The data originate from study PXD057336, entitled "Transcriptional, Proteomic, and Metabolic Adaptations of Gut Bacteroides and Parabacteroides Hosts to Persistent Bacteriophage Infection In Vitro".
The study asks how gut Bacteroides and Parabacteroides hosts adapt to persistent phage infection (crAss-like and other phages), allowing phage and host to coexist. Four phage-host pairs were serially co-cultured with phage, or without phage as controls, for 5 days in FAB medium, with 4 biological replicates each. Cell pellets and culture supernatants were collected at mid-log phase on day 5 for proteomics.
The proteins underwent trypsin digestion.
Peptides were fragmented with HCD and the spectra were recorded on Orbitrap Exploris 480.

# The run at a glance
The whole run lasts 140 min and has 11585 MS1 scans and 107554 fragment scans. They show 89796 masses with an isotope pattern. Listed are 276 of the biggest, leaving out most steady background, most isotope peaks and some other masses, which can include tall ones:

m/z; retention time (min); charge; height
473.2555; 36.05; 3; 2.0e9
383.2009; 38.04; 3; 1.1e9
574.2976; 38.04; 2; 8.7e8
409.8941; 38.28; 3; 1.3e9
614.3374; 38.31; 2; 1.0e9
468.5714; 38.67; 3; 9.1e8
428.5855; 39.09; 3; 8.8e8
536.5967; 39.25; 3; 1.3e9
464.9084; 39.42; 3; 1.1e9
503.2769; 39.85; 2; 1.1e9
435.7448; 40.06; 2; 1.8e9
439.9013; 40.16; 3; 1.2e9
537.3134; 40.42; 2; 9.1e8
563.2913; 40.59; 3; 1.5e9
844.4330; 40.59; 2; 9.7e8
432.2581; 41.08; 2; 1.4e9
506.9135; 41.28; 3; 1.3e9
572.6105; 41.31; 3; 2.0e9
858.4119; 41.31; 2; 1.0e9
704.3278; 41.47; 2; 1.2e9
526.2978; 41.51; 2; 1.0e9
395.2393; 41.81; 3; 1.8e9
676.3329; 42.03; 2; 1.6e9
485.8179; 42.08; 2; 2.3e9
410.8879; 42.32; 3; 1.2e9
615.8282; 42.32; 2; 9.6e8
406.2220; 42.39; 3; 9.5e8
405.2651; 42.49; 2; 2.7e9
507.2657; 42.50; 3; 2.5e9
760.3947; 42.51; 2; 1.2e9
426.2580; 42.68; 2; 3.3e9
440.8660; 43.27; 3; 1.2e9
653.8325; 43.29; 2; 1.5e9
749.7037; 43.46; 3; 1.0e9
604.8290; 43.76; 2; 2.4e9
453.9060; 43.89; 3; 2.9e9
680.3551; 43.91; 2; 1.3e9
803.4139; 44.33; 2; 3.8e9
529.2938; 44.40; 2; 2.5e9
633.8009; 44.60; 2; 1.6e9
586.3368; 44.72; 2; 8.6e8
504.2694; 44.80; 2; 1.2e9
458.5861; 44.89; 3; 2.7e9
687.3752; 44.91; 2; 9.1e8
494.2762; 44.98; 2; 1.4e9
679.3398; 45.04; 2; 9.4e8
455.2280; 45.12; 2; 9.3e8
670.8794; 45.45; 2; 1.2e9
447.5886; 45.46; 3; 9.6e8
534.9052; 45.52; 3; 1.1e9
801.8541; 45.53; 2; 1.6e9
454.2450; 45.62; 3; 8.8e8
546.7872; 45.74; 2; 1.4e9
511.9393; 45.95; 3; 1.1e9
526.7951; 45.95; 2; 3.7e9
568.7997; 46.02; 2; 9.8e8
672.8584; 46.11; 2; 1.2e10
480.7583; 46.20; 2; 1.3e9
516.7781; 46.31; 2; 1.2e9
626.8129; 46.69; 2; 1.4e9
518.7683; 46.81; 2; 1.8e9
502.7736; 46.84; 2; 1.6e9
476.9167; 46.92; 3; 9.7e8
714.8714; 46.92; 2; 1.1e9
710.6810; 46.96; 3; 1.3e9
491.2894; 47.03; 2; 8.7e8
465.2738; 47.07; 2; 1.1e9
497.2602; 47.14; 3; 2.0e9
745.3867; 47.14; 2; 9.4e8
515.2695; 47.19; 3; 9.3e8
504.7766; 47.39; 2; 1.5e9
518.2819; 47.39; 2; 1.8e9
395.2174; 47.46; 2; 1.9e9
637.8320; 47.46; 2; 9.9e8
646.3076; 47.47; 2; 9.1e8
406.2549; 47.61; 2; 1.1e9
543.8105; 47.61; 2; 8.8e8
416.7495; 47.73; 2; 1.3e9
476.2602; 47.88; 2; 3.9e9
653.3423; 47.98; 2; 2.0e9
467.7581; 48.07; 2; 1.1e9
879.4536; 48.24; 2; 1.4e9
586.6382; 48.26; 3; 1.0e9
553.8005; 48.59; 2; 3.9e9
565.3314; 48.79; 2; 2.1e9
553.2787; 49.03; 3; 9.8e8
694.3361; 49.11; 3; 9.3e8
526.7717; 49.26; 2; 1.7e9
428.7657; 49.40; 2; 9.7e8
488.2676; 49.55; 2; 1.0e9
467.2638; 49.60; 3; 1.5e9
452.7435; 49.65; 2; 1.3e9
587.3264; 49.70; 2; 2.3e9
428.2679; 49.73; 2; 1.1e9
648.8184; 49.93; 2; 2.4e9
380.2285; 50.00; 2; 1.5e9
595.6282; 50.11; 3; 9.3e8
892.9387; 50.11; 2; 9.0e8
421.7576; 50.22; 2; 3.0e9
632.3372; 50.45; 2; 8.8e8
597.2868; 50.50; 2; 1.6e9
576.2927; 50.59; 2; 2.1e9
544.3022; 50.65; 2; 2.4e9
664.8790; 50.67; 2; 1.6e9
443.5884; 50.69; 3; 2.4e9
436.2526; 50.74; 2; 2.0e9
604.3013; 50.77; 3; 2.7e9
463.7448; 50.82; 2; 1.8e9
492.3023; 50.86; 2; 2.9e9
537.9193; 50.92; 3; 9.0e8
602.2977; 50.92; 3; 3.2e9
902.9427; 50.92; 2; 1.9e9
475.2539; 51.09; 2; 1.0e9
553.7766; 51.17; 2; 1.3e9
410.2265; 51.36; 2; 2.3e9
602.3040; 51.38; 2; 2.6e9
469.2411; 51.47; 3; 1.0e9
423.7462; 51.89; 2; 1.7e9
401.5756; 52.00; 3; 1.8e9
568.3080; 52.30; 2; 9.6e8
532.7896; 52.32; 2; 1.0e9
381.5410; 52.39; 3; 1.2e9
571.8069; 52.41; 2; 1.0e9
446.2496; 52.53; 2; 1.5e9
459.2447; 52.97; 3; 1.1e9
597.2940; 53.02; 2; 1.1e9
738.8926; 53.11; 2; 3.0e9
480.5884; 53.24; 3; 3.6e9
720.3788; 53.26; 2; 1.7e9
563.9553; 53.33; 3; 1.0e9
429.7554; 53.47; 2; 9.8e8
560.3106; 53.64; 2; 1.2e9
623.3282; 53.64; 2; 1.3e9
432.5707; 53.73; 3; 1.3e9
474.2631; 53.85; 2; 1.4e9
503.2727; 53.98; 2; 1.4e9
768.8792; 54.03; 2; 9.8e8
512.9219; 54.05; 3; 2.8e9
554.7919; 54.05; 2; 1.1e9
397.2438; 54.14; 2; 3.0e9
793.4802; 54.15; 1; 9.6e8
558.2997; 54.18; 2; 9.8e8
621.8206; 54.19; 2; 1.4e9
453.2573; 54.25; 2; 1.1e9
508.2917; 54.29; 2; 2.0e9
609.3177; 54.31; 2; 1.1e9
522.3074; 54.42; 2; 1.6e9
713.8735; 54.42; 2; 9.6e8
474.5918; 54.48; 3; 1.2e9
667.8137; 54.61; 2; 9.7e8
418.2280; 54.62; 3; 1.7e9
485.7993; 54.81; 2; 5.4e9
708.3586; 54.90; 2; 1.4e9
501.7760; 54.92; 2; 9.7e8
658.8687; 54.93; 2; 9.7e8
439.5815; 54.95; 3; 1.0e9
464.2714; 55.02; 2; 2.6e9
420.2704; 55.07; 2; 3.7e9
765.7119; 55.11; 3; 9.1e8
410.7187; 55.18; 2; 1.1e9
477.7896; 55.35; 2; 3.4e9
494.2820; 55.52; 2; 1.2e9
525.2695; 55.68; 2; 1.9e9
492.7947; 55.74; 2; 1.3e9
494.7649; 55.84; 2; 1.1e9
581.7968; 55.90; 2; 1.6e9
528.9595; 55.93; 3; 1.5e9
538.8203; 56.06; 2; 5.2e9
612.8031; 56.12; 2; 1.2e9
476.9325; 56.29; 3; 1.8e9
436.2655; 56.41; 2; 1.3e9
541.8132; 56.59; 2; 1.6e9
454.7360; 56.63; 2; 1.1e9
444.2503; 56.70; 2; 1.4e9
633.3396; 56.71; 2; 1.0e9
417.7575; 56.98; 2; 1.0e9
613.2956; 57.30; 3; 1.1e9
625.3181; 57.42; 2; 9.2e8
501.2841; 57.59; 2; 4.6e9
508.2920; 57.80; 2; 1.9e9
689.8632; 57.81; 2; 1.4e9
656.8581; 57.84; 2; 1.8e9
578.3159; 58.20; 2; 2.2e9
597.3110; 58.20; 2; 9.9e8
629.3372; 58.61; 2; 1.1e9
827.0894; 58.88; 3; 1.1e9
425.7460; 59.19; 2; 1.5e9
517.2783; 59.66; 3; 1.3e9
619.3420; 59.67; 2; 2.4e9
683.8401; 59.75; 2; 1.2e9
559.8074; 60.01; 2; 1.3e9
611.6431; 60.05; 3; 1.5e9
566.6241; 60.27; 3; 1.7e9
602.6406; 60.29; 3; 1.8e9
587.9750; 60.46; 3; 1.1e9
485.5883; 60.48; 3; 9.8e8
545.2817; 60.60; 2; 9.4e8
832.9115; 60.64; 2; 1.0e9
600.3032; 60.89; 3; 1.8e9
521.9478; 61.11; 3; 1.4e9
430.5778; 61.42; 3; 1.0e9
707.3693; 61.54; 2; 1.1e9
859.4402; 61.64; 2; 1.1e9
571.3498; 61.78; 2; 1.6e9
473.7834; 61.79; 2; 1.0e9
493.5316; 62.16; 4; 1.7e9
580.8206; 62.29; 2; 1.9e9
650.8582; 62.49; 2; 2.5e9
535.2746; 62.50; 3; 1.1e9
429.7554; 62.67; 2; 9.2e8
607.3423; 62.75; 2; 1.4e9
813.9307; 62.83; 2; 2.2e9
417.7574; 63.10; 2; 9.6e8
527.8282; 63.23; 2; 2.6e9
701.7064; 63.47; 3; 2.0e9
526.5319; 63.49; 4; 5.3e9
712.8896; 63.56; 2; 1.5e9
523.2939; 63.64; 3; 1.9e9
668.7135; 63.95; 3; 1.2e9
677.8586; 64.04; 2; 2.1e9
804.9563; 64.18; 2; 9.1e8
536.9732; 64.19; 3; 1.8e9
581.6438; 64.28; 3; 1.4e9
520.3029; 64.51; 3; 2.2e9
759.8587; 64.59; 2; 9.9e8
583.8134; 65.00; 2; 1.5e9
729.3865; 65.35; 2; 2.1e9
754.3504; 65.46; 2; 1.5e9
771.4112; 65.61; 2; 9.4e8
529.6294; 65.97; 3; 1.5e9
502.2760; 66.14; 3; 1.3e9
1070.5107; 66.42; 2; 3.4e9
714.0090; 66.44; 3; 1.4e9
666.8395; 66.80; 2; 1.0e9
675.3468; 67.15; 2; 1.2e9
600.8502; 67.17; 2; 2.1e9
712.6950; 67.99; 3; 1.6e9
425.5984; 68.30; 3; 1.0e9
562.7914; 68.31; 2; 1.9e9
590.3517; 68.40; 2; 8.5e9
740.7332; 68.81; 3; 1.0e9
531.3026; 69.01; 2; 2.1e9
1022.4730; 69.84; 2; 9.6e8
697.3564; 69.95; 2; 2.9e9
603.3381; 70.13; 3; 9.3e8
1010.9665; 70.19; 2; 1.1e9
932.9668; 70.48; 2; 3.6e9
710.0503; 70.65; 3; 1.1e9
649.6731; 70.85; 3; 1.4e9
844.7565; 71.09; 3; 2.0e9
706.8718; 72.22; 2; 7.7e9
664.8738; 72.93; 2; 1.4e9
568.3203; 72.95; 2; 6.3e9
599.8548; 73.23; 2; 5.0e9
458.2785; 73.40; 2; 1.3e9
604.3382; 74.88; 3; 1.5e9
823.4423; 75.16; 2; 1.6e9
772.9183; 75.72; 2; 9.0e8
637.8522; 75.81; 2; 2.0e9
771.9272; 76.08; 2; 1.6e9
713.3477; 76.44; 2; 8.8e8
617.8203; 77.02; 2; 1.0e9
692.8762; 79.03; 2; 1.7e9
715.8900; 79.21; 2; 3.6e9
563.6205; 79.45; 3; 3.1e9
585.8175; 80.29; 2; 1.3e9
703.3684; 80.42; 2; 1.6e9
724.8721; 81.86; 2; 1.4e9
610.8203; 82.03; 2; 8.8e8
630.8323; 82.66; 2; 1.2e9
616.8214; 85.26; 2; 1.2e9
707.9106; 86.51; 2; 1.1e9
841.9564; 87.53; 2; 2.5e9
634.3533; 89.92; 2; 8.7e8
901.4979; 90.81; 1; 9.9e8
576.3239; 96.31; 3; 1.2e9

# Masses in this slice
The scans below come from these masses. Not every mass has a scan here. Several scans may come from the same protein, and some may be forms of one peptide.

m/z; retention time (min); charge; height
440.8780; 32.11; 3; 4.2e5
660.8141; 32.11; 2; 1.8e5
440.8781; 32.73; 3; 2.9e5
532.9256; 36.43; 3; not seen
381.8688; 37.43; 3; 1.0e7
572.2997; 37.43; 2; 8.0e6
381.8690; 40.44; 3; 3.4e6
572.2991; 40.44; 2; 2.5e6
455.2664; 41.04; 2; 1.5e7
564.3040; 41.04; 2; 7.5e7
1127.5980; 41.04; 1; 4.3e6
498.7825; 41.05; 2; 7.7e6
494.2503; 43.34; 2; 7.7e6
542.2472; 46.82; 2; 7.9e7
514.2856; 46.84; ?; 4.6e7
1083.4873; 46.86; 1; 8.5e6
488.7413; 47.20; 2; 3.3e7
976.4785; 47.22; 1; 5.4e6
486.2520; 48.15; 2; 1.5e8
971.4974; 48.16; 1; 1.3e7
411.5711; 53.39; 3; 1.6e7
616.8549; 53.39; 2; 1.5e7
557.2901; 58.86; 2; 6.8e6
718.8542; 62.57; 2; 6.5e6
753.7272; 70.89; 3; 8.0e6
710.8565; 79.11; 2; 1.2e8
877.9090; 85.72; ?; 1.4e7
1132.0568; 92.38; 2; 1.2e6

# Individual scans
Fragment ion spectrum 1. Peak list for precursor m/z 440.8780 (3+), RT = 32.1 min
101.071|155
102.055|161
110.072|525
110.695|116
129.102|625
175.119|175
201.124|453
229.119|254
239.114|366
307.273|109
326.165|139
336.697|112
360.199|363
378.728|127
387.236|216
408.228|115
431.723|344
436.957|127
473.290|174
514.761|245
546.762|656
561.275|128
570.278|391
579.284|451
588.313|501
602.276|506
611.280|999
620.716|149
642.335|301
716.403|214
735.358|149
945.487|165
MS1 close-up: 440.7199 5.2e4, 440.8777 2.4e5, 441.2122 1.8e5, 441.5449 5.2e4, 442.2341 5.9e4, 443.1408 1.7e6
Possible identities: {"VEM[+15.9949]NDKDLGQR": 0.99}
Source protein: Transglutaminase-like domain-containing protein (DWZ32_04505, A0AB37MC55, Bacteroides intestinalis)
Ion assignments: 101.071 = imm Q, 102.055 = imm E, 175.119 = y1, 201.124 = a2, 229.119 = b2, 360.199 = y3, 473.290 = y4, 514.761 = y9-CH4SO^2, 546.762 = y9^2, 579.284 = y10-CH4SO^2, 588.313 = y5, 602.276 = y10-H2O^2, 611.280 = y10^2, 716.403 = y6, 945.487 = y8

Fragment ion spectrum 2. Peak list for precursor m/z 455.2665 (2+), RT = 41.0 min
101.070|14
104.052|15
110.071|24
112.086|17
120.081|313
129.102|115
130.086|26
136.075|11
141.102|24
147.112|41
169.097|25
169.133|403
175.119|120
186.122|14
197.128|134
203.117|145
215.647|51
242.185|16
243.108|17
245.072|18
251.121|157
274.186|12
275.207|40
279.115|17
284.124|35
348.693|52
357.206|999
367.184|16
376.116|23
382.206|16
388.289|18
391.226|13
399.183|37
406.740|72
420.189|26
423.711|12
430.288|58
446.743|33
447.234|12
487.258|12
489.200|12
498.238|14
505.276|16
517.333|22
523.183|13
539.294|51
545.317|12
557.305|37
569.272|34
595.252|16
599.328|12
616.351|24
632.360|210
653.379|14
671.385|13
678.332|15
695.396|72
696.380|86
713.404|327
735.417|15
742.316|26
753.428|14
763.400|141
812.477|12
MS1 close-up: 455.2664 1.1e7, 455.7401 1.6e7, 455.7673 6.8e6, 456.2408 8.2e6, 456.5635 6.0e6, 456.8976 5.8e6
Possible identities: {"PVPADVRR": 0.98}
Source protein: Oxaloacetate decarboxylase (DWW10_13160, A0A3E4KPG0, Bacteroides intestinalis)
Ion assignments: 112.086 = imm R-NH3, 141.102 = internal-PA-CO, 169.097 = internal-PA, 169.133 = a2, 175.119 = y1, 197.128 = b2, 284.124 = internal-PAD, 348.693 = y6-NH3^2, 357.206 = y6^2, 406.740 = y7^2, 430.288 = y3, 539.294 = internal-PADVR, 545.317 = y4, 599.328 = y5-NH3, 616.351 = y5, 695.396 = y6-H2O, 696.380 = y6-NH3, 713.404 = y6, 735.417 = b7, 812.477 = y7

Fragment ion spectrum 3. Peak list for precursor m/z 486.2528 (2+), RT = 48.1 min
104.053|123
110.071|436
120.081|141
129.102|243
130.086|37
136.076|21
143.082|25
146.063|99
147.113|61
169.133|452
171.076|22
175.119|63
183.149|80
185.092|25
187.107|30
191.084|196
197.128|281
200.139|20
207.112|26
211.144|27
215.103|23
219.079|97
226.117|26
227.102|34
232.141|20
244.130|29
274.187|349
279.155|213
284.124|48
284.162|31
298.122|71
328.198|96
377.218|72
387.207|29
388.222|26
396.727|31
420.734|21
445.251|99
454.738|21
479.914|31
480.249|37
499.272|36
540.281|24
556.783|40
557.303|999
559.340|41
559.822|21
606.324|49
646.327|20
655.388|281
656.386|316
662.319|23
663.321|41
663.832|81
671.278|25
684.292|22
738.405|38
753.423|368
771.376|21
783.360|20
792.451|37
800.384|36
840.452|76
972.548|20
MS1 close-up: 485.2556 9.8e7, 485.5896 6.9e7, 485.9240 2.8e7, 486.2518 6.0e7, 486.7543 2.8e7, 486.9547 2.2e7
Possible identities: {"MSPVPADVR": 0.99}
Source protein: Oxaloacetate decarboxylase (DWW10_13160, A0A3E4KPG0, Bacteroides intestinalis)
Ion assignments: 104.053 = imm M, 169.133 = internal-PV-CO, 175.119 = y1, 185.092 = internal-SP, 187.107 = internal-DV-CO, 191.084 = a2, 197.128 = internal-PV, 215.103 = internal-DV, 219.079 = b2, 274.187 = y2, 279.155 = y5^2, 284.124 = internal-PAD, 284.162 = internal-SPV, 298.122 = b3-H2O, 377.218 = y7^2, 420.734 = y8^2, 540.281 = y5-NH3, 557.303 = y5, 753.423 = y7, 840.452 = y8

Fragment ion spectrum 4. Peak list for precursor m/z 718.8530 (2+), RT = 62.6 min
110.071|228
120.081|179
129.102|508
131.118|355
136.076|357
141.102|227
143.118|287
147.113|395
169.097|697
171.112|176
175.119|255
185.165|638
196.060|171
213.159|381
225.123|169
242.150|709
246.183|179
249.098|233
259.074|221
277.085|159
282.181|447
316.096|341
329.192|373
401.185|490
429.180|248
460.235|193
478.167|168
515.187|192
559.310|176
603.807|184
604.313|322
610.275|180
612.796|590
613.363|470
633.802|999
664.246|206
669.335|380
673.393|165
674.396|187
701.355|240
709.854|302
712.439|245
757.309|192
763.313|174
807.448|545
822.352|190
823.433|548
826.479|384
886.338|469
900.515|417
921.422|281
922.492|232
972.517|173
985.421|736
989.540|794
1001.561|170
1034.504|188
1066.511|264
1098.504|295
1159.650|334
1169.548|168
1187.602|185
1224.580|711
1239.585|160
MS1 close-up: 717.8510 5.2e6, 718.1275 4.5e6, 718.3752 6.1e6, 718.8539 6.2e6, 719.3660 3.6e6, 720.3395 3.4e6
Possible identities: {"VAPAIVEM[+15.9949]GC[+57.0215]FAR": 0.99}
Source protein: Oxaloacetate decarboxylase (DWW10_13160, A0A3E4KPG0, Bacteroides intestinalis)
Ion assignments: 120.081 = imm F, 143.118 = a2, 171.112 = b2, 175.119 = y1, 610.275 = y5, 633.802 = y11^2, 709.854 = precursor-H2O^2, 757.309 = y6, 822.352 = y7-CH4SO, 921.422 = y8-CH4SO, 985.421 = y8, 1034.504 = y9-CH4SO, 1098.504 = y9, 1169.548 = y10
Further peaks fit a co-eluting peptide: EM[+15.9949]GIYNVGGPGVVK (2+), giving 147.113 = y1, 246.183 = y2, 277.085 = b2, 613.363 = y7, 712.439 = y8, 826.479 = y9, 989.540 = y10, 1159.650 = y12

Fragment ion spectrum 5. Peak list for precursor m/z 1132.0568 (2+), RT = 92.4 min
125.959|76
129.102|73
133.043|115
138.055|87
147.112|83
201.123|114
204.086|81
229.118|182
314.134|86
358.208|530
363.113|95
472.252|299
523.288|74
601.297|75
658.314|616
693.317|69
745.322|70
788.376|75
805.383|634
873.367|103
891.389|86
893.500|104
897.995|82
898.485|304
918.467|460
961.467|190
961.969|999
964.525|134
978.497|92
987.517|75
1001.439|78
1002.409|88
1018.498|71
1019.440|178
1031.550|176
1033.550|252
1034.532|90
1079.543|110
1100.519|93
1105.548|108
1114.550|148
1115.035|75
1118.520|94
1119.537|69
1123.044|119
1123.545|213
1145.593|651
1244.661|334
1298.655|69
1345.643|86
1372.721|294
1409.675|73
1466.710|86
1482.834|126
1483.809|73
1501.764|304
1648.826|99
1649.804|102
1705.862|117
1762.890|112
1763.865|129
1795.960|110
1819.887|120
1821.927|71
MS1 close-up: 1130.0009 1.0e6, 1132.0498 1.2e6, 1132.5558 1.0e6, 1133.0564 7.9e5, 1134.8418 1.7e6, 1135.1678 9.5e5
Possible identities: {"VETNGGGFEQVNLLFGENPNK": 0.99}
Source protein: Oxaloacetate decarboxylase (DWW10_13160, A0A3E4KPG0, Bacteroides intestinalis)
Ion assignments: 129.102 = y1-H2O, 147.112 = y1, 201.123 = a2, 229.118 = b2, 358.208 = y3, 472.252 = y4, 601.297 = y5, 658.314 = y6, 745.322 = b8-NH3, 805.383 = y7, 873.367 = b9-H2O, 891.389 = b9, 918.467 = y8, 1001.439 = b10-H2O, 1002.409 = b10-NH3, 1019.440 = b10, 1031.550 = y9, 1118.520 = b11, 1123.044 = precursor-H2O^2, 1123.545 = precursor-NH3^2, 1145.593 = y10, 1244.661 = y11, 1345.643 = b13, 1372.721 = y12, 1501.764 = y13, 1648.826 = y14, 1705.862 = y15, 1762.890 = y16, 1819.887 = y17

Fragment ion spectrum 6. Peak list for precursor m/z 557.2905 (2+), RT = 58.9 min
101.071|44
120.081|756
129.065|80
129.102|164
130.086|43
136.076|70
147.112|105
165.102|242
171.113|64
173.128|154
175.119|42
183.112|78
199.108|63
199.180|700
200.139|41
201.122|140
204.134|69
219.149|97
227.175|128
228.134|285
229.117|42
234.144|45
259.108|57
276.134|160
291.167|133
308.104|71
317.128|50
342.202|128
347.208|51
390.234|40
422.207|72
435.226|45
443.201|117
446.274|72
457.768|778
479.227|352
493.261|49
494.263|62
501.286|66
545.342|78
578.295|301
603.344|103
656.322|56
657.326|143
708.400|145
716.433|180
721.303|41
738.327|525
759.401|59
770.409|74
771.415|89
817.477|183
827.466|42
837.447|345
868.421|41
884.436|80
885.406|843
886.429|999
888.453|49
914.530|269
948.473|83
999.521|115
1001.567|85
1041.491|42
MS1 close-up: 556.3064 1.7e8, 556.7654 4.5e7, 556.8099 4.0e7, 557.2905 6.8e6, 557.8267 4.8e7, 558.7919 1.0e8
Possible identities: unidentified
A peptide near this m/z would explain some peaks: AGVFC[+57.0215]VGMGSK (2+), giving 129.065 = b2, 147.112 = y1, 228.134 = b3, 234.144 = y2, 291.167 = y3, 422.207 = y4, 479.227 = y5, 578.295 = y6, 738.327 = y7, 1041.491 = y10

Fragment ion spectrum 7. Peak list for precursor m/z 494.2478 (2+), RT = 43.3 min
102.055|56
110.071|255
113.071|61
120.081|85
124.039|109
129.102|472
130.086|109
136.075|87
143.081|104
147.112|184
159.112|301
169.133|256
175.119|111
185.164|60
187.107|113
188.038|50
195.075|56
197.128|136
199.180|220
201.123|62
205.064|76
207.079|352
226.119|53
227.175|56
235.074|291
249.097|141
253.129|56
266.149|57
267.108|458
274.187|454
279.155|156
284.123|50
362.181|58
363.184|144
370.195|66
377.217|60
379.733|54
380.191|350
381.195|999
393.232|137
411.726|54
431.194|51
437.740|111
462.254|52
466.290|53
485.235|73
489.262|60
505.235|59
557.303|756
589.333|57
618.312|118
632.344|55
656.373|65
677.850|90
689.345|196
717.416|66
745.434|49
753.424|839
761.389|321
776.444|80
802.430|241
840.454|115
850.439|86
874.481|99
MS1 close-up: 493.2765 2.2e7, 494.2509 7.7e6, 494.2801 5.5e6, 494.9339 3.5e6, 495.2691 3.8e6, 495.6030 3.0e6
Compared with scan 3, this peptide measures about 15.99 Da heavier. The peaks in common include scan 3's y1, y2, y5, y5^2, y7, y7^2 and y8. Moved by the same mass: scan 3's b2 to 235.074.
Possible identities: {"M[+15.9949]SPVPADVR": 0.99}
Source protein: Oxaloacetate decarboxylase (DWW10_13160, A0A3E4KPG0, Bacteroides intestinalis)
Ion assignments: 175.119 = y1, 207.079 = a2, 235.074 = b2, 274.187 = y2, 279.155 = y5^2, 284.123 = internal-PAD, 377.217 = y7^2, 411.726 = y8-H2O^2, 431.194 = b4, 557.303 = y5, 656.373 = y6, 753.424 = y7, 840.454 = y8

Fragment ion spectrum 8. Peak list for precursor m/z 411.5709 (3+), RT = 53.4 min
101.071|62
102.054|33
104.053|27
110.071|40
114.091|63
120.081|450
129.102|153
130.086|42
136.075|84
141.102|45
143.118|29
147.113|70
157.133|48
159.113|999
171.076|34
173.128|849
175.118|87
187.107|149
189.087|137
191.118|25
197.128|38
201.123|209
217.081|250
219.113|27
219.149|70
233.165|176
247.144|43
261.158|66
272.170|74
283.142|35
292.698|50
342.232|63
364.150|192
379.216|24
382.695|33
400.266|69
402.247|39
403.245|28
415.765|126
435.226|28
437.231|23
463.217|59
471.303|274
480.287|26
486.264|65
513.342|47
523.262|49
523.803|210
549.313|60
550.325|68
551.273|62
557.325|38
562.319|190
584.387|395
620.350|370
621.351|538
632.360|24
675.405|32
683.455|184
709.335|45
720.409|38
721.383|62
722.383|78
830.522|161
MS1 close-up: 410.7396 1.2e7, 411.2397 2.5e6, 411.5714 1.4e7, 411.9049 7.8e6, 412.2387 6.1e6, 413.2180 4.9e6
Possible identities: {"SVSEFVLAKPR": 0.99}
Source protein: Transglutaminase-like domain-containing protein (DWZ32_04505, A0AB37MC55, Bacteroides intestinalis)
Ion assignments: 102.054 = imm E, 120.081 = imm F, 159.113 = a2, 175.118 = y1, 187.107 = b2, 189.087 = internal-SE-CO, 217.081 = internal-SE, 219.149 = internal-FV-CO, 247.144 = internal-FV, 272.170 = y2, 292.698 = y5^2, 342.232 = y6^2, 364.150 = internal-SEF, 400.266 = y3, 415.765 = y7^2, 463.217 = internal-VSEF, 471.303 = y4, 480.287 = y8^2, 523.803 = y9^2, 584.387 = y5, 683.455 = y6, 830.522 = y7

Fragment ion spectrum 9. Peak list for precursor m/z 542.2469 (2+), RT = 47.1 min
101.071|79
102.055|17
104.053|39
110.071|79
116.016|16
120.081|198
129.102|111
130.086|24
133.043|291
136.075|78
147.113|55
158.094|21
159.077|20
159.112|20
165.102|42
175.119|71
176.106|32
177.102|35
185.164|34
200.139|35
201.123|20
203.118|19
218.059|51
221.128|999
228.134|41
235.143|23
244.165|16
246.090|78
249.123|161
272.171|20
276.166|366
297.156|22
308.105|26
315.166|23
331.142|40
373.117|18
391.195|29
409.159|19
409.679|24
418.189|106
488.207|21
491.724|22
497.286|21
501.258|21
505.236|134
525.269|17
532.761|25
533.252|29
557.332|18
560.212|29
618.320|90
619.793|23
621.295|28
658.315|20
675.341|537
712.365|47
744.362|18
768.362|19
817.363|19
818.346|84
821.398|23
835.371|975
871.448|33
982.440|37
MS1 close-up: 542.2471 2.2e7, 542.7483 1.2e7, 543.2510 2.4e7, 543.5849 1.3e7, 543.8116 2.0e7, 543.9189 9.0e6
Possible identities: {"TFC[+57.0215]GLNDTR": 0.99}
Source protein: Oxaloacetate decarboxylase (DWW10_13160, A0A3E4KPG0, Bacteroides intestinalis)
Ion assignments: 120.081 = imm F, 133.043 = imm C(cam), 158.094 = y1-NH3, 175.119 = y1, 200.139 = internal-LN-CO, 218.059 = internal-C[+57.0215]G, 221.128 = a2, 228.134 = internal-LN, 249.123 = b2, 276.166 = y2, 308.105 = internal-FC[+57.0215], 331.142 = internal-C[+57.0215]GL, 391.195 = y3, 409.679 = y7-NH3^2, 418.189 = y7^2, 488.207 = y4-NH3, 491.724 = y8^2, 505.236 = y4, 618.320 = y5, 658.315 = y6-NH3, 675.341 = y6, 817.363 = y7-H2O, 818.346 = y7-NH3, 835.371 = y7, 982.440 = y8

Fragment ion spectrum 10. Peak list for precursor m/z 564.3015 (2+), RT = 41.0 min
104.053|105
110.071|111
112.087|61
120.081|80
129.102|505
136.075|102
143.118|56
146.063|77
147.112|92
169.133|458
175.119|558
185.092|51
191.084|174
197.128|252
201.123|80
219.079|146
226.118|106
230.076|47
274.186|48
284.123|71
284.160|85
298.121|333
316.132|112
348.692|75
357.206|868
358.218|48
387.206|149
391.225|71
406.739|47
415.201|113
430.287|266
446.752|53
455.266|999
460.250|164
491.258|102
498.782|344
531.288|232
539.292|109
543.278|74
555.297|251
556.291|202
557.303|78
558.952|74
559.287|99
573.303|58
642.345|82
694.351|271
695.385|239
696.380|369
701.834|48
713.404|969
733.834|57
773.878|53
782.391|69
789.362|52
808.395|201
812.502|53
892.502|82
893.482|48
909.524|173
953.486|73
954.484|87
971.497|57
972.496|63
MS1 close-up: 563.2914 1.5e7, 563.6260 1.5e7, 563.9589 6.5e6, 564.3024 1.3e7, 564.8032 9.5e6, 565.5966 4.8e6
Compared with scan 3, this peptide measures about 156.10 Da heavier. The peaks in common include that scan's b2 and y1. Shifted by that mass, divided by the ion's charge: that scan's y2 to 430.287 (y3 here), y5 to 713.404 (y6 here), y5^2 to 357.206 (y6^2 here), y7 to 909.524 (y8 here), y7^2 to 455.266 (y8^2 here).
Possible identities: {"MSPVPADVRR": 0.99}
Source protein: Oxaloacetate decarboxylase (DWW10_13160, A0A3E4KPG0, Bacteroides intestinalis)
Ion assignments: 104.053 = imm M, 112.087 = imm R-NH3, 169.133 = internal-PV-CO, 175.119 = y1, 185.092 = internal-SP, 191.084 = a2, 197.128 = internal-PV, 219.079 = b2, 284.123 = internal-PAD, 284.160 = internal-SPV, 298.121 = b3-H2O, 316.132 = b3, 348.692 = y6-NH3^2, 357.206 = y6^2, 387.206 = a4, 406.739 = y7^2, 415.201 = b4, 430.287 = y3, 446.752 = y8-NH3^2, 455.266 = y8^2, 498.782 = y9^2, 539.292 = internal-PADVR, 555.297 = precursor-H2O^2, 696.380 = y6-NH3, 713.404 = y6, 892.502 = y8-NH3, 909.524 = y8, 953.486 = b9, 954.484 = b9 isotope
Further peaks fit a co-eluting peptide: KGEDIVNKNYAAVDR (3+), giving 460.250 = y4, 531.288 = y5, 543.278 = b5, 642.345 = b6, 694.351 = y6, 808.395 = y7

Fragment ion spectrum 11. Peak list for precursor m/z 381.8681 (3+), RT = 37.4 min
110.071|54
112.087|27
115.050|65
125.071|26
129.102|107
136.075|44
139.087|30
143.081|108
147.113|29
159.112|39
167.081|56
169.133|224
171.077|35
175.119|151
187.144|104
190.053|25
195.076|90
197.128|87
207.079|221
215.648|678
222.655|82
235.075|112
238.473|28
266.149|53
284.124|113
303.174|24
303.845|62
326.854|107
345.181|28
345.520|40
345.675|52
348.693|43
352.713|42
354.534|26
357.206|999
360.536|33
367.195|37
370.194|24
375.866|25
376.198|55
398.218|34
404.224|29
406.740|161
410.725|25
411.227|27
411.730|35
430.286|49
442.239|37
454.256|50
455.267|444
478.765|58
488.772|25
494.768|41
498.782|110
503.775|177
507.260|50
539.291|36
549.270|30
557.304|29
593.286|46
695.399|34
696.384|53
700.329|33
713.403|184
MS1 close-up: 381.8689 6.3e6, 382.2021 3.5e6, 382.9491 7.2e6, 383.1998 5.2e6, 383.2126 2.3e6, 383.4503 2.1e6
Against scan 10, the neutral mass is about 15.99 Da heavier. Recurring here: that scan's y1, y3, y6, y6^2, y7^2, y8^2 and y9^2. Shifted by that mass: that scan's b2 to 235.075.
Possible identities: {"M[+15.9949]SPVPADVRR": 0.99}
Source protein: Oxaloacetate decarboxylase (DWW10_13160, A0A3E4KPG0, Bacteroides intestinalis)
Ion assignments: 112.087 = imm R-NH3, 169.133 = internal-PV-CO, 171.077 = b2-CH4SO, 175.119 = y1, 197.128 = internal-PV, 207.079 = a2, 215.648 = y3^2, 235.075 = b2, 284.124 = internal-PAD, 303.845 = y8^3, 348.693 = y6-NH3^2, 357.206 = y6^2, 360.536 = precursor-CH4SO^3, 367.195 = b4-CH4SO, 375.866 = precursor-H2O^3, 406.740 = y7^2, 430.286 = y3, 442.239 = internal-ADVR, 455.267 = y8^2, 498.782 = y9^2, 539.291 = internal-PADVR, 695.399 = y6-H2O, 696.384 = y6-NH3, 713.403 = y6

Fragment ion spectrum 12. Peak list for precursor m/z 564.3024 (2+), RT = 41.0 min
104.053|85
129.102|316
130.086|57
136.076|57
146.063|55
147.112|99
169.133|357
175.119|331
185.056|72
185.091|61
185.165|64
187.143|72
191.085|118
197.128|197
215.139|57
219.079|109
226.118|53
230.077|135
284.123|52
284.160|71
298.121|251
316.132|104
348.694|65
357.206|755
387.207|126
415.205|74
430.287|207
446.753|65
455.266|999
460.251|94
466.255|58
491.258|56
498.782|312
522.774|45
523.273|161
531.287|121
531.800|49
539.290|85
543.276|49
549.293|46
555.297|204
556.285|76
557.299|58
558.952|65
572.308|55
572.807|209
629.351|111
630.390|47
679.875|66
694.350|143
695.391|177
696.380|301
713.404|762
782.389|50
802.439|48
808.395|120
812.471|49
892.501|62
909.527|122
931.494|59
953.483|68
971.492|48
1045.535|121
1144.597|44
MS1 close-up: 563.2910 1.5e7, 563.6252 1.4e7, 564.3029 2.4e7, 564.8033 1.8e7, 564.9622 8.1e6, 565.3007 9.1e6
Same precursor as scan 10 and at about the same time. Shared peaks include that scan's b9, y1, y3, y6, y6^2, y8, y8^2 and y9^2.
Possible identities: {"MSPVPADVRR": 0.99}
Source protein: Oxaloacetate decarboxylase (DWW10_13160, A0A3E4KPG0, Bacteroides intestinalis)
Ion assignments: 104.053 = imm M, 169.133 = internal-PV-CO, 175.119 = y1, 185.091 = internal-SP, 191.085 = a2, 197.128 = internal-PV, 219.079 = b2, 284.123 = internal-PAD, 284.160 = internal-SPV, 298.121 = b3-H2O, 316.132 = b3, 348.694 = y6-NH3^2, 357.206 = y6^2, 387.207 = a4, 415.205 = b4, 430.287 = y3, 446.753 = y8-NH3^2, 455.266 = y8^2, 498.782 = y9^2, 539.290 = internal-PADVR, 555.297 = precursor-H2O^2, 695.391 = y6-H2O, 696.380 = y6-NH3, 713.404 = y6, 812.471 = y7, 892.501 = y8-NH3, 909.527 = y8, 953.483 = b9
Further peaks fit a co-eluting peptide: KGEDIVNKNYAAVDR (3+), giving 460.251 = y4, 531.287 = y5, 543.276 = b5, 694.350 = y6, 808.395 = y7

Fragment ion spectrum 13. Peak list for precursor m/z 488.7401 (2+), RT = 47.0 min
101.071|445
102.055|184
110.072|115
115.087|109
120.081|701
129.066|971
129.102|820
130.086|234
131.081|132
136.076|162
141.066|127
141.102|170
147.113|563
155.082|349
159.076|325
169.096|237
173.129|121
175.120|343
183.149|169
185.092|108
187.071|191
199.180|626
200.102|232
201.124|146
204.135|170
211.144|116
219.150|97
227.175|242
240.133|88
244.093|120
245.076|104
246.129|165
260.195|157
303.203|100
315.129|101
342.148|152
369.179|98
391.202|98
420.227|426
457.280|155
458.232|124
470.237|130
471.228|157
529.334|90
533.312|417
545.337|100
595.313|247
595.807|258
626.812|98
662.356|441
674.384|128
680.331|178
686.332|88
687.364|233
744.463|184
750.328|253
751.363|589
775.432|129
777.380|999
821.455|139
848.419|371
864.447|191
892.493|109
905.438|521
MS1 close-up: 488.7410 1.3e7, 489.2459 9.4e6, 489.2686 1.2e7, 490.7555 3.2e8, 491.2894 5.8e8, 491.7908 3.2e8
Possible identities: {"AGADEIC[+57.0215]IK": 0.99}
Source protein: Oxaloacetate decarboxylase (DWW10_13160, A0A3E4KPG0, Bacteroides intestinalis)
Ion assignments: 101.071 = a2, 102.055 = imm E, 129.066 = b2, 129.102 = y1-H2O, 130.086 = y1-NH3, 147.113 = y1, 200.102 = b3, 244.093 = internal-GAD, 260.195 = y2, 315.129 = b4, 420.227 = y3, 533.312 = y4, 662.356 = y5, 777.380 = y6, 848.419 = y7, 905.438 = y8

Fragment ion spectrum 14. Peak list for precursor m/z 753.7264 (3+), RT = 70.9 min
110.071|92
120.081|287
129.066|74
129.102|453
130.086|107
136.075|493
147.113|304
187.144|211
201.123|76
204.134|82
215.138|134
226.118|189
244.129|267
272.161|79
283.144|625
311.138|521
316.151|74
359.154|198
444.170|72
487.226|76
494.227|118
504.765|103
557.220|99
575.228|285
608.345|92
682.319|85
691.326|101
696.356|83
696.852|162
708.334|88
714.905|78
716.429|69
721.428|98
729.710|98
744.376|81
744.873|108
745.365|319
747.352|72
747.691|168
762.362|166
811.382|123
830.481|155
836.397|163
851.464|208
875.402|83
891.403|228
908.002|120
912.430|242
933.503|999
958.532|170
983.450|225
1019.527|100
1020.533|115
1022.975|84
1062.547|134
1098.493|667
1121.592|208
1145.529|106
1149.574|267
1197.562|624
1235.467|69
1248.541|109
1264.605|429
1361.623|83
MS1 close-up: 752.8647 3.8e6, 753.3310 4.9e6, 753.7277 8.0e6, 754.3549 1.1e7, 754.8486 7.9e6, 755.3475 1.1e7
Possible identities: {"AGADEIC[+57.0215]IKDMAGIGRPVSLGK via the M+1 peak": 0.85, "none of these": 0.15}
Source protein: Oxaloacetate decarboxylase (DWW10_13160, A0A3E4KPG0, Bacteroides intestinalis)
Ion assignments: 129.066 = b2, 129.102 = y1-H2O, 130.086 = y1-NH3, 147.113 = y1, 204.134 = y2, 444.170 = b5, 714.905 = y14^2, 729.710 = y21^3, 851.464 = y16^2, 908.002 = y17^2

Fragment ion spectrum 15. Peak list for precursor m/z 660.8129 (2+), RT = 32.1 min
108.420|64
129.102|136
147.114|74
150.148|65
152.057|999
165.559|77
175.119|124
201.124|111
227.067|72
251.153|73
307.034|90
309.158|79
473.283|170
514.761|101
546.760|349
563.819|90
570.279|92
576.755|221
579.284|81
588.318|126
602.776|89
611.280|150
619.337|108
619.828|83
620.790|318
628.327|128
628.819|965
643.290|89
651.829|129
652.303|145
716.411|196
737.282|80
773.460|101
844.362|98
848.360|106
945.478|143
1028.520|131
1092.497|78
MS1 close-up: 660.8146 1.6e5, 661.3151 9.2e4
Same neutral mass as scan 1, at another charge and at about the same time. Shared peaks include scan 1's y1, y4, y5, y6, y8, y9^2 and y10^2.
Possible identities: {"VEM[+15.9949]NDKDLGQR": 0.99}
Source protein: Transglutaminase-like domain-containing protein (DWZ32_04505, A0AB37MC55, Bacteroides intestinalis)
Ion assignments: 175.119 = y1, 201.124 = a2, 473.283 = y4, 514.761 = y9-CH4SO^2, 546.760 = y9^2, 579.284 = y10-CH4SO^2, 588.318 = y5, 602.776 = y10-NH3^2, 611.280 = y10^2, 628.819 = precursor-CH4SO^2, 652.303 = precursor-NH3^2, 716.411 = y6, 848.360 = b7, 945.478 = y8, 1028.520 = y9-CH4SO, 1092.497 = y9

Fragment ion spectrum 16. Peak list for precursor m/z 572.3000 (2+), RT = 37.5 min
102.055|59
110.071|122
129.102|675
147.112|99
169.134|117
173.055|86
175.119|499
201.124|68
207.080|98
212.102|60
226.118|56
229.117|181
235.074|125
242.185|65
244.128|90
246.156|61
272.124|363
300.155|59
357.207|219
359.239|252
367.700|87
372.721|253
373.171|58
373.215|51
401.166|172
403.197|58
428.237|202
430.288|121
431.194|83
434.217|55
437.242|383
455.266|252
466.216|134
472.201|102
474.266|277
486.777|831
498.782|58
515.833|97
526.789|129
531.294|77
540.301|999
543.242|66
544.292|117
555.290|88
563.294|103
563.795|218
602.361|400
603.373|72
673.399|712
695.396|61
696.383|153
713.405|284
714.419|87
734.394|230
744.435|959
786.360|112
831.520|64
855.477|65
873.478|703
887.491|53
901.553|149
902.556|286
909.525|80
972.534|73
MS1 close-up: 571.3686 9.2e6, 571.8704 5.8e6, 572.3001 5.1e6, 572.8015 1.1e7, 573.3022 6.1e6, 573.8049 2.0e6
Same neutral mass as scan 11, at another charge and at about the same time. Shared peaks include that scan's b2, y1, y3, y6, y6^2, y8^2 and y9^2.
Possible identities: {"M[+15.9949]SPVPADVRR": 0.98}
Source protein: Oxaloacetate decarboxylase (DWW10_13160, A0A3E4KPG0, Bacteroides intestinalis)
Ion assignments: 175.119 = y1, 207.080 = a2, 235.074 = b2, 357.207 = y6^2, 430.288 = y3, 431.194 = b4, 455.266 = y8^2, 498.782 = y9^2, 540.301 = precursor-CH4SO^2, 563.294 = precursor-H2O^2, 695.396 = y6-H2O, 696.383 = y6-NH3, 713.405 = y6, 909.525 = y8

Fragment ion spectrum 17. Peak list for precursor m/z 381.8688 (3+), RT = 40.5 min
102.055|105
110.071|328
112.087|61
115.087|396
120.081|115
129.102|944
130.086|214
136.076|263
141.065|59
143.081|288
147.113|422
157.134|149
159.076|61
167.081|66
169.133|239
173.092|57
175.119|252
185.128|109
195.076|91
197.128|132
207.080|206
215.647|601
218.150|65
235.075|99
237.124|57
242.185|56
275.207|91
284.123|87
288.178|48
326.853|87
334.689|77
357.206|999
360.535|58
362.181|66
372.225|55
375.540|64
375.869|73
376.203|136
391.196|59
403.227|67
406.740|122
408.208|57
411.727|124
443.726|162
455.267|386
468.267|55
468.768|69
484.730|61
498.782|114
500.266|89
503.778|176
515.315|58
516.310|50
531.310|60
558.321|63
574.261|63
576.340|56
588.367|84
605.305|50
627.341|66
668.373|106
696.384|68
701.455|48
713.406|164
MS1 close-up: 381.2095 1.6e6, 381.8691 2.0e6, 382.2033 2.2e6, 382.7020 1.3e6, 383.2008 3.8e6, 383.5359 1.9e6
The same neutral mass as scan 16, at another charge, but 3 min later. Recurring here: that scan's b2, y1, y6, y6^2, y8^2 and y9^2.
Possible identities: {"M[+15.9949]SPVPADVRR": 0.99}
Source protein: Oxaloacetate decarboxylase (DWW10_13160, A0A3E4KPG0, Bacteroides intestinalis)
Ion assignments: 112.087 = imm R-NH3, 175.119 = y1, 207.080 = a2, 215.647 = y3^2, 235.075 = b2, 284.123 = internal-PAD, 357.206 = y6^2, 360.535 = precursor-CH4SO^3, 375.869 = precursor-H2O^3, 406.740 = y7^2, 455.267 = y8^2, 498.782 = y9^2, 696.384 = y6-NH3, 713.406 = y6

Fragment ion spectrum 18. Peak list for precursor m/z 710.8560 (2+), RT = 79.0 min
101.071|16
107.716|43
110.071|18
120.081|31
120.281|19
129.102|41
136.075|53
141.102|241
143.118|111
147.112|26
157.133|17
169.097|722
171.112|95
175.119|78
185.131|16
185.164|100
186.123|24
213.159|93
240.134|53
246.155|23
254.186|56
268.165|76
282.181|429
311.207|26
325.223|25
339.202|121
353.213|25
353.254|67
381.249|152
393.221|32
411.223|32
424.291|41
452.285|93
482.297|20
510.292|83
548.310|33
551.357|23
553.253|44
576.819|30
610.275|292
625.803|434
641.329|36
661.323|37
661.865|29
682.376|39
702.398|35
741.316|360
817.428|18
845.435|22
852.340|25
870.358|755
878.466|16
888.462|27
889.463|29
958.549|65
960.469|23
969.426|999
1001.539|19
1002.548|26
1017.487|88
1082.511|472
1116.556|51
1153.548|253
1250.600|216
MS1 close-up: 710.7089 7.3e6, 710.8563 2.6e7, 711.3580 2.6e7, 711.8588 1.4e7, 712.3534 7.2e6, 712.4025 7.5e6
Against scan 4, this peptide measures about 15.99 Da lighter. Recurring here: scan 4's b2, y1 and y5. Moved by the same mass, divided by the ion's charge: that scan's y6 to 741.316, y8 to 969.426, y9 to 1082.511, y10 to 1153.548, y11^2 to 625.803.
Possible identities: {"VAPAIVEMGC[+57.0215]FAR": 0.99}
Source protein: Oxaloacetate decarboxylase (DWW10_13160, A0A3E4KPG0, Bacteroides intestinalis)
Ion assignments: 120.081 = imm F, 141.102 = internal-AP-CO, 143.118 = a2, 169.097 = internal-AP, 171.112 = b2, 175.119 = y1, 240.134 = internal-APA, 246.155 = y2, 268.165 = b3, 282.181 = internal-PAI, 311.207 = a4, 339.202 = b4, 381.249 = internal-PAIV, 393.221 = y3, 424.291 = a5, 452.285 = b5, 510.292 = internal-PAIVE, 551.357 = b6, 553.253 = y4, 610.275 = y5, 625.803 = y11^2, 641.329 = internal-PAIVEM, 661.323 = y12^2, 741.316 = y6, 852.340 = y7-H2O, 870.358 = y7, 969.426 = y8, 1082.511 = y9, 1153.548 = y10, 1250.600 = y11
Further peaks fit a co-eluting peptide: IVISQANSTVVGDYGTITYK (3+), giving 147.112 = y1, 213.159 = b2, 411.223 = y3, 682.376 = y6, 845.435 = y7, 960.469 = y8, 1017.487 = y9, 1116.556 = y10

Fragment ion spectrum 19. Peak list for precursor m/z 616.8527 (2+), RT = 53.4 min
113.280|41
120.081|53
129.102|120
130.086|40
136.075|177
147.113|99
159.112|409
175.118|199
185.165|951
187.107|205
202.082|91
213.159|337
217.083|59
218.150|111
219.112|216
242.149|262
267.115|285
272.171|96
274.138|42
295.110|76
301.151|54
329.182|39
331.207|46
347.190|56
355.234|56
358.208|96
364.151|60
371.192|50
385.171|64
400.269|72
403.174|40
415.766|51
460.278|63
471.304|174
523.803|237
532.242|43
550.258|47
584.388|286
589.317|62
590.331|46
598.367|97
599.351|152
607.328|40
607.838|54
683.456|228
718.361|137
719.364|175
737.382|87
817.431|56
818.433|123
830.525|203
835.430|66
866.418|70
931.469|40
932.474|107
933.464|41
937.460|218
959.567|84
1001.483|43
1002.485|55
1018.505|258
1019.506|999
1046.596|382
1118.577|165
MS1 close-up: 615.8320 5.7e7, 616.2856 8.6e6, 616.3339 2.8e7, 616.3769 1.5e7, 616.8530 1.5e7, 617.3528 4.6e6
Same neutral mass as scan 8, in a different charge state and at about the same time. Recurring here: scan 8's y2, y3, y4, y5, y6, y7, y7^2 and y9^2.
Possible identities: {"SVSEFVLAKPR": 0.99}
Source protein: Transglutaminase-like domain-containing protein (DWZ32_04505, A0AB37MC55, Bacteroides intestinalis)
Ion assignments: 120.081 = imm F, 159.112 = a2, 175.118 = y1, 187.107 = b2, 272.171 = y2, 274.138 = b3, 364.151 = internal-SEF, 385.171 = b4-H2O, 400.269 = y3, 415.766 = y7^2, 471.304 = y4, 523.803 = y9^2, 532.242 = b5-H2O, 550.258 = b5, 584.388 = y5, 683.456 = y6, 830.525 = y7, 959.567 = y8, 1046.596 = y9

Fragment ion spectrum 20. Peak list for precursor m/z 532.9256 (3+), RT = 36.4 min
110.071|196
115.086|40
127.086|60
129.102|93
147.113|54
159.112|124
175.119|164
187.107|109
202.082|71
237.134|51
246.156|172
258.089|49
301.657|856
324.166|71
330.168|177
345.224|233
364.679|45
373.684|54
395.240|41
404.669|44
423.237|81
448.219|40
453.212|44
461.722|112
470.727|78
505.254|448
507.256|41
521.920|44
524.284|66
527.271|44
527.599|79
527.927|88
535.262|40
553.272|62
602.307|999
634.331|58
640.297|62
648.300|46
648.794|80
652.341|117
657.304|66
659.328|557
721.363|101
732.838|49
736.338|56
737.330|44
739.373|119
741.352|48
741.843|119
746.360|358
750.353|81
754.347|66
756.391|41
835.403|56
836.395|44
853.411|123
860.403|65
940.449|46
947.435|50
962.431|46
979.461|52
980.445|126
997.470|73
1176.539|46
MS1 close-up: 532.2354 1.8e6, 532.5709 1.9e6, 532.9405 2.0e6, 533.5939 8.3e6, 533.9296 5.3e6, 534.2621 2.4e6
Possible identities: unknown

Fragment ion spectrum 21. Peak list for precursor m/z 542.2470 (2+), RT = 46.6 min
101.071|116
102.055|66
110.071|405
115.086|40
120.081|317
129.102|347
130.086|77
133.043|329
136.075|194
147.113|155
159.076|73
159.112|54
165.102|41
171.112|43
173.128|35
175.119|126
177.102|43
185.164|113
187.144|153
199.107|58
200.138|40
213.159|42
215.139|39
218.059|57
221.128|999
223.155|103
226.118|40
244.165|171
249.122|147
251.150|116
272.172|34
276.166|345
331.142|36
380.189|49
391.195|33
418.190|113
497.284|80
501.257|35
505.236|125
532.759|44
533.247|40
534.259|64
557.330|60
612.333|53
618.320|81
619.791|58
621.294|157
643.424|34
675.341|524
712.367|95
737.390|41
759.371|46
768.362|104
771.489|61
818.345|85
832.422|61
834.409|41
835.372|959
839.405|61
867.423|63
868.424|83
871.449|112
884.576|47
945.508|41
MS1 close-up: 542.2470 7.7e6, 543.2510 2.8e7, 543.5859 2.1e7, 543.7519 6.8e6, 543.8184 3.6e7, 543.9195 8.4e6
The same precursor as scan 9. Shared peaks include scan 9's y1, y2, y3, y4, y5, y6, y7 and y7^2.
Possible identities: {"TFC[+57.0215]GLNDTR": 0.99}
Source protein: Oxaloacetate decarboxylase (DWW10_13160, A0A3E4KPG0, Bacteroides intestinalis)
Ion assignments: 120.081 = imm F, 133.043 = imm C(cam), 171.112 = internal-GL, 175.119 = y1, 218.059 = internal-C[+57.0215]G, 221.128 = a2, 249.122 = b2, 276.166 = y2, 331.142 = internal-C[+57.0215]GL, 391.195 = y3, 418.190 = y7^2, 505.236 = y4, 533.247 = precursor-H2O^2, 618.320 = y5, 675.341 = y6, 818.345 = y7-NH3, 835.372 = y7

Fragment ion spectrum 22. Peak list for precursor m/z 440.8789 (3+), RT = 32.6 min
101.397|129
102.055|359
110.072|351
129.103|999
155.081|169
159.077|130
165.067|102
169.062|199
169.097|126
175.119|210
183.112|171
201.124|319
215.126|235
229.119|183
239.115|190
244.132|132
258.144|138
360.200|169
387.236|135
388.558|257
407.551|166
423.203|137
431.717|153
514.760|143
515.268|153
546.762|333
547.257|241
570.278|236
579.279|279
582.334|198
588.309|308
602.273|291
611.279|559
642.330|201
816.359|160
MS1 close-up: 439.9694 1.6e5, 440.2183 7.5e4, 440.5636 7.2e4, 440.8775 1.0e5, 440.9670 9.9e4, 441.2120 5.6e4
Same precursor as scan 1. The peaks in common include scan 1's b2, y1, y3, y5, y9^2 and y10^2.
Possible identities: {"VEM[+15.9949]NDKDLGQR": 0.98}
Source protein: Transglutaminase-like domain-containing protein (DWZ32_04505, A0AB37MC55, Bacteroides intestinalis)
Ion assignments: 102.055 = imm E, 175.119 = y1, 201.124 = a2, 229.119 = b2, 360.200 = y3, 514.760 = y9-CH4SO^2, 546.762 = y9^2, 579.279 = y10-CH4SO^2, 588.309 = y5, 602.273 = y10-H2O^2, 611.279 = y10^2

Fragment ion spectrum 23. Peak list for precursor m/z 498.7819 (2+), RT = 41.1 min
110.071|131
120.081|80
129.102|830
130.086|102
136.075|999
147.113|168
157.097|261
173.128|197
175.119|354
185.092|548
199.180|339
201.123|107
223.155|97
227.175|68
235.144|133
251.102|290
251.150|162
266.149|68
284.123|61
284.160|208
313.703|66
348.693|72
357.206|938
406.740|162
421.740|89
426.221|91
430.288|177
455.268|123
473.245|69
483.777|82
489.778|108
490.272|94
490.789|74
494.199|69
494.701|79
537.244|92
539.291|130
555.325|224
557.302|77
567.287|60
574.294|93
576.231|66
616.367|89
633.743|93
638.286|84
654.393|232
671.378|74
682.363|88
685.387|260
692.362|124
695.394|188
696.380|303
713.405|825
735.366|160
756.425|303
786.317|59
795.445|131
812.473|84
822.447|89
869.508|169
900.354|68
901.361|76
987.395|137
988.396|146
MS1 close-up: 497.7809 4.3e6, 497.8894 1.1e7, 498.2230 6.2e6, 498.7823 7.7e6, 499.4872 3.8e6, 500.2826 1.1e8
Relative to scan 2, this peptide measures about 87.03 Da heavier. The two peak together, so the shorter may have broken off the longer in the ion source. Shared peaks include scan 2's y1, y3, y6, y6^2, y7 and y7^2. Moved by the same mass: scan 2's b2 to 284.160 (b3 here), b7 to 822.447 (b8 here).
Possible identities: {"SPVPADVRR": 0.98}
Source protein: Oxaloacetate decarboxylase (DWW10_13160, A0A3E4KPG0, Bacteroides intestinalis)
Ion assignments: 157.097 = a2, 175.119 = y1, 185.092 = b2, 266.149 = b3-H2O, 284.123 = internal-PAD, 284.160 = b3, 348.693 = y6-NH3^2, 357.206 = y6^2, 406.740 = y7^2, 430.288 = y3, 455.268 = y8^2, 489.778 = precursor-H2O^2, 490.272 = precursor-NH3^2, 539.291 = internal-PADVR, 695.394 = y6-H2O, 696.380 = y6-NH3, 713.405 = y6, 795.445 = y7-NH3, 812.473 = y7, 822.447 = b8

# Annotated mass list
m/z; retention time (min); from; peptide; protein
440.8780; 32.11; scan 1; VEM[+15.9949]NDKDLGQR; Transglutaminase-like domain-containing protein (A0AB37MC55)
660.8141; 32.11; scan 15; VEM[+15.9949]NDKDLGQR; Transglutaminase-like domain-containing protein (A0AB37MC55)
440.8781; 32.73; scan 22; VEM[+15.9949]NDKDLGQR; Transglutaminase-like domain-containing protein (A0AB37MC55)
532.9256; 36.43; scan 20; not assigned; -
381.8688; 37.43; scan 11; M[+15.9949]SPVPADVRR; Oxaloacetate decarboxylase (A0A3E4KPG0)
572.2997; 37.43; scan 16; M[+15.9949]SPVPADVRR; Oxaloacetate decarboxylase (A0A3E4KPG0)
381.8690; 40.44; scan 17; M[+15.9949]SPVPADVRR; Oxaloacetate decarboxylase (A0A3E4KPG0)
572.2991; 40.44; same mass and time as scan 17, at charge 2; M[+15.9949]SPVPADVRR; Oxaloacetate decarboxylase (A0A3E4KPG0)
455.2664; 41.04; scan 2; PVPADVRR; Oxaloacetate decarboxylase (A0A3E4KPG0)
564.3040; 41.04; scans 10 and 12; MSPVPADVRR; Oxaloacetate decarboxylase (A0A3E4KPG0)
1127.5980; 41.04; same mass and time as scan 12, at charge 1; MSPVPADVRR; Oxaloacetate decarboxylase (A0A3E4KPG0)
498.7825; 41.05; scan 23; SPVPADVRR; Oxaloacetate decarboxylase (A0A3E4KPG0)
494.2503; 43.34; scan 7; M[+15.9949]SPVPADVR; Oxaloacetate decarboxylase (A0A3E4KPG0)
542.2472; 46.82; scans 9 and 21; TFC[+57.0215]GLNDTR; Oxaloacetate decarboxylase (A0A3E4KPG0)
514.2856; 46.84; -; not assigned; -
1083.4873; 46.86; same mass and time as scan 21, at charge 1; TFC[+57.0215]GLNDTR; Oxaloacetate decarboxylase (A0A3E4KPG0)
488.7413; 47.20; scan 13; AGADEIC[+57.0215]IK; Oxaloacetate decarboxylase (A0A3E4KPG0)
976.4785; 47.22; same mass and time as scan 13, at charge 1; AGADEIC[+57.0215]IK; Oxaloacetate decarboxylase (A0A3E4KPG0)
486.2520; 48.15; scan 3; MSPVPADVR; Oxaloacetate decarboxylase (A0A3E4KPG0)
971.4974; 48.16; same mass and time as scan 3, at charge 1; MSPVPADVR; Oxaloacetate decarboxylase (A0A3E4KPG0)
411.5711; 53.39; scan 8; SVSEFVLAKPR; Transglutaminase-like domain-containing protein (A0AB37MC55)
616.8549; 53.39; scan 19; SVSEFVLAKPR; Transglutaminase-like domain-containing protein (A0AB37MC55)
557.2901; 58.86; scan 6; not assigned; -
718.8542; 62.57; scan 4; VAPAIVEM[+15.9949]GC[+57.0215]FAR; Oxaloacetate decarboxylase (A0A3E4KPG0)
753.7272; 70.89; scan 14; AGADEIC[+57.0215]IKDMAGIGRPVSLGK via the M+1 peak; Oxaloacetate decarboxylase (A0A3E4KPG0)
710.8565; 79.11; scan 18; VAPAIVEMGC[+57.0215]FAR; Oxaloacetate decarboxylase (A0A3E4KPG0)
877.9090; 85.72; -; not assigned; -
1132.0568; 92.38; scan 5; VETNGGGFEQVNLLFGENPNK; Oxaloacetate decarboxylase (A0A3E4KPG0)

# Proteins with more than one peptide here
- Scans 1, 8, 15, 19 and 22: 2 peptides of Transglutaminase-like domain-containing protein (DWZ32_04505, A0AB37MC55, Bacteroides intestinalis). These scans cover residues 109-119 and 150-160 of its 400 residues.
- Scans 2, 3, 4, 5, 7, 9, 10, 11, 12, 13, 14, 16, 17, 18, 21 and 23: 9 peptides of Oxaloacetate decarboxylase (DWW10_13160, A0A3E4KPG0, Bacteroides intestinalis). These scans cover residues 31-64, 92-101, 117-125 and 168-189 of its 611 residues.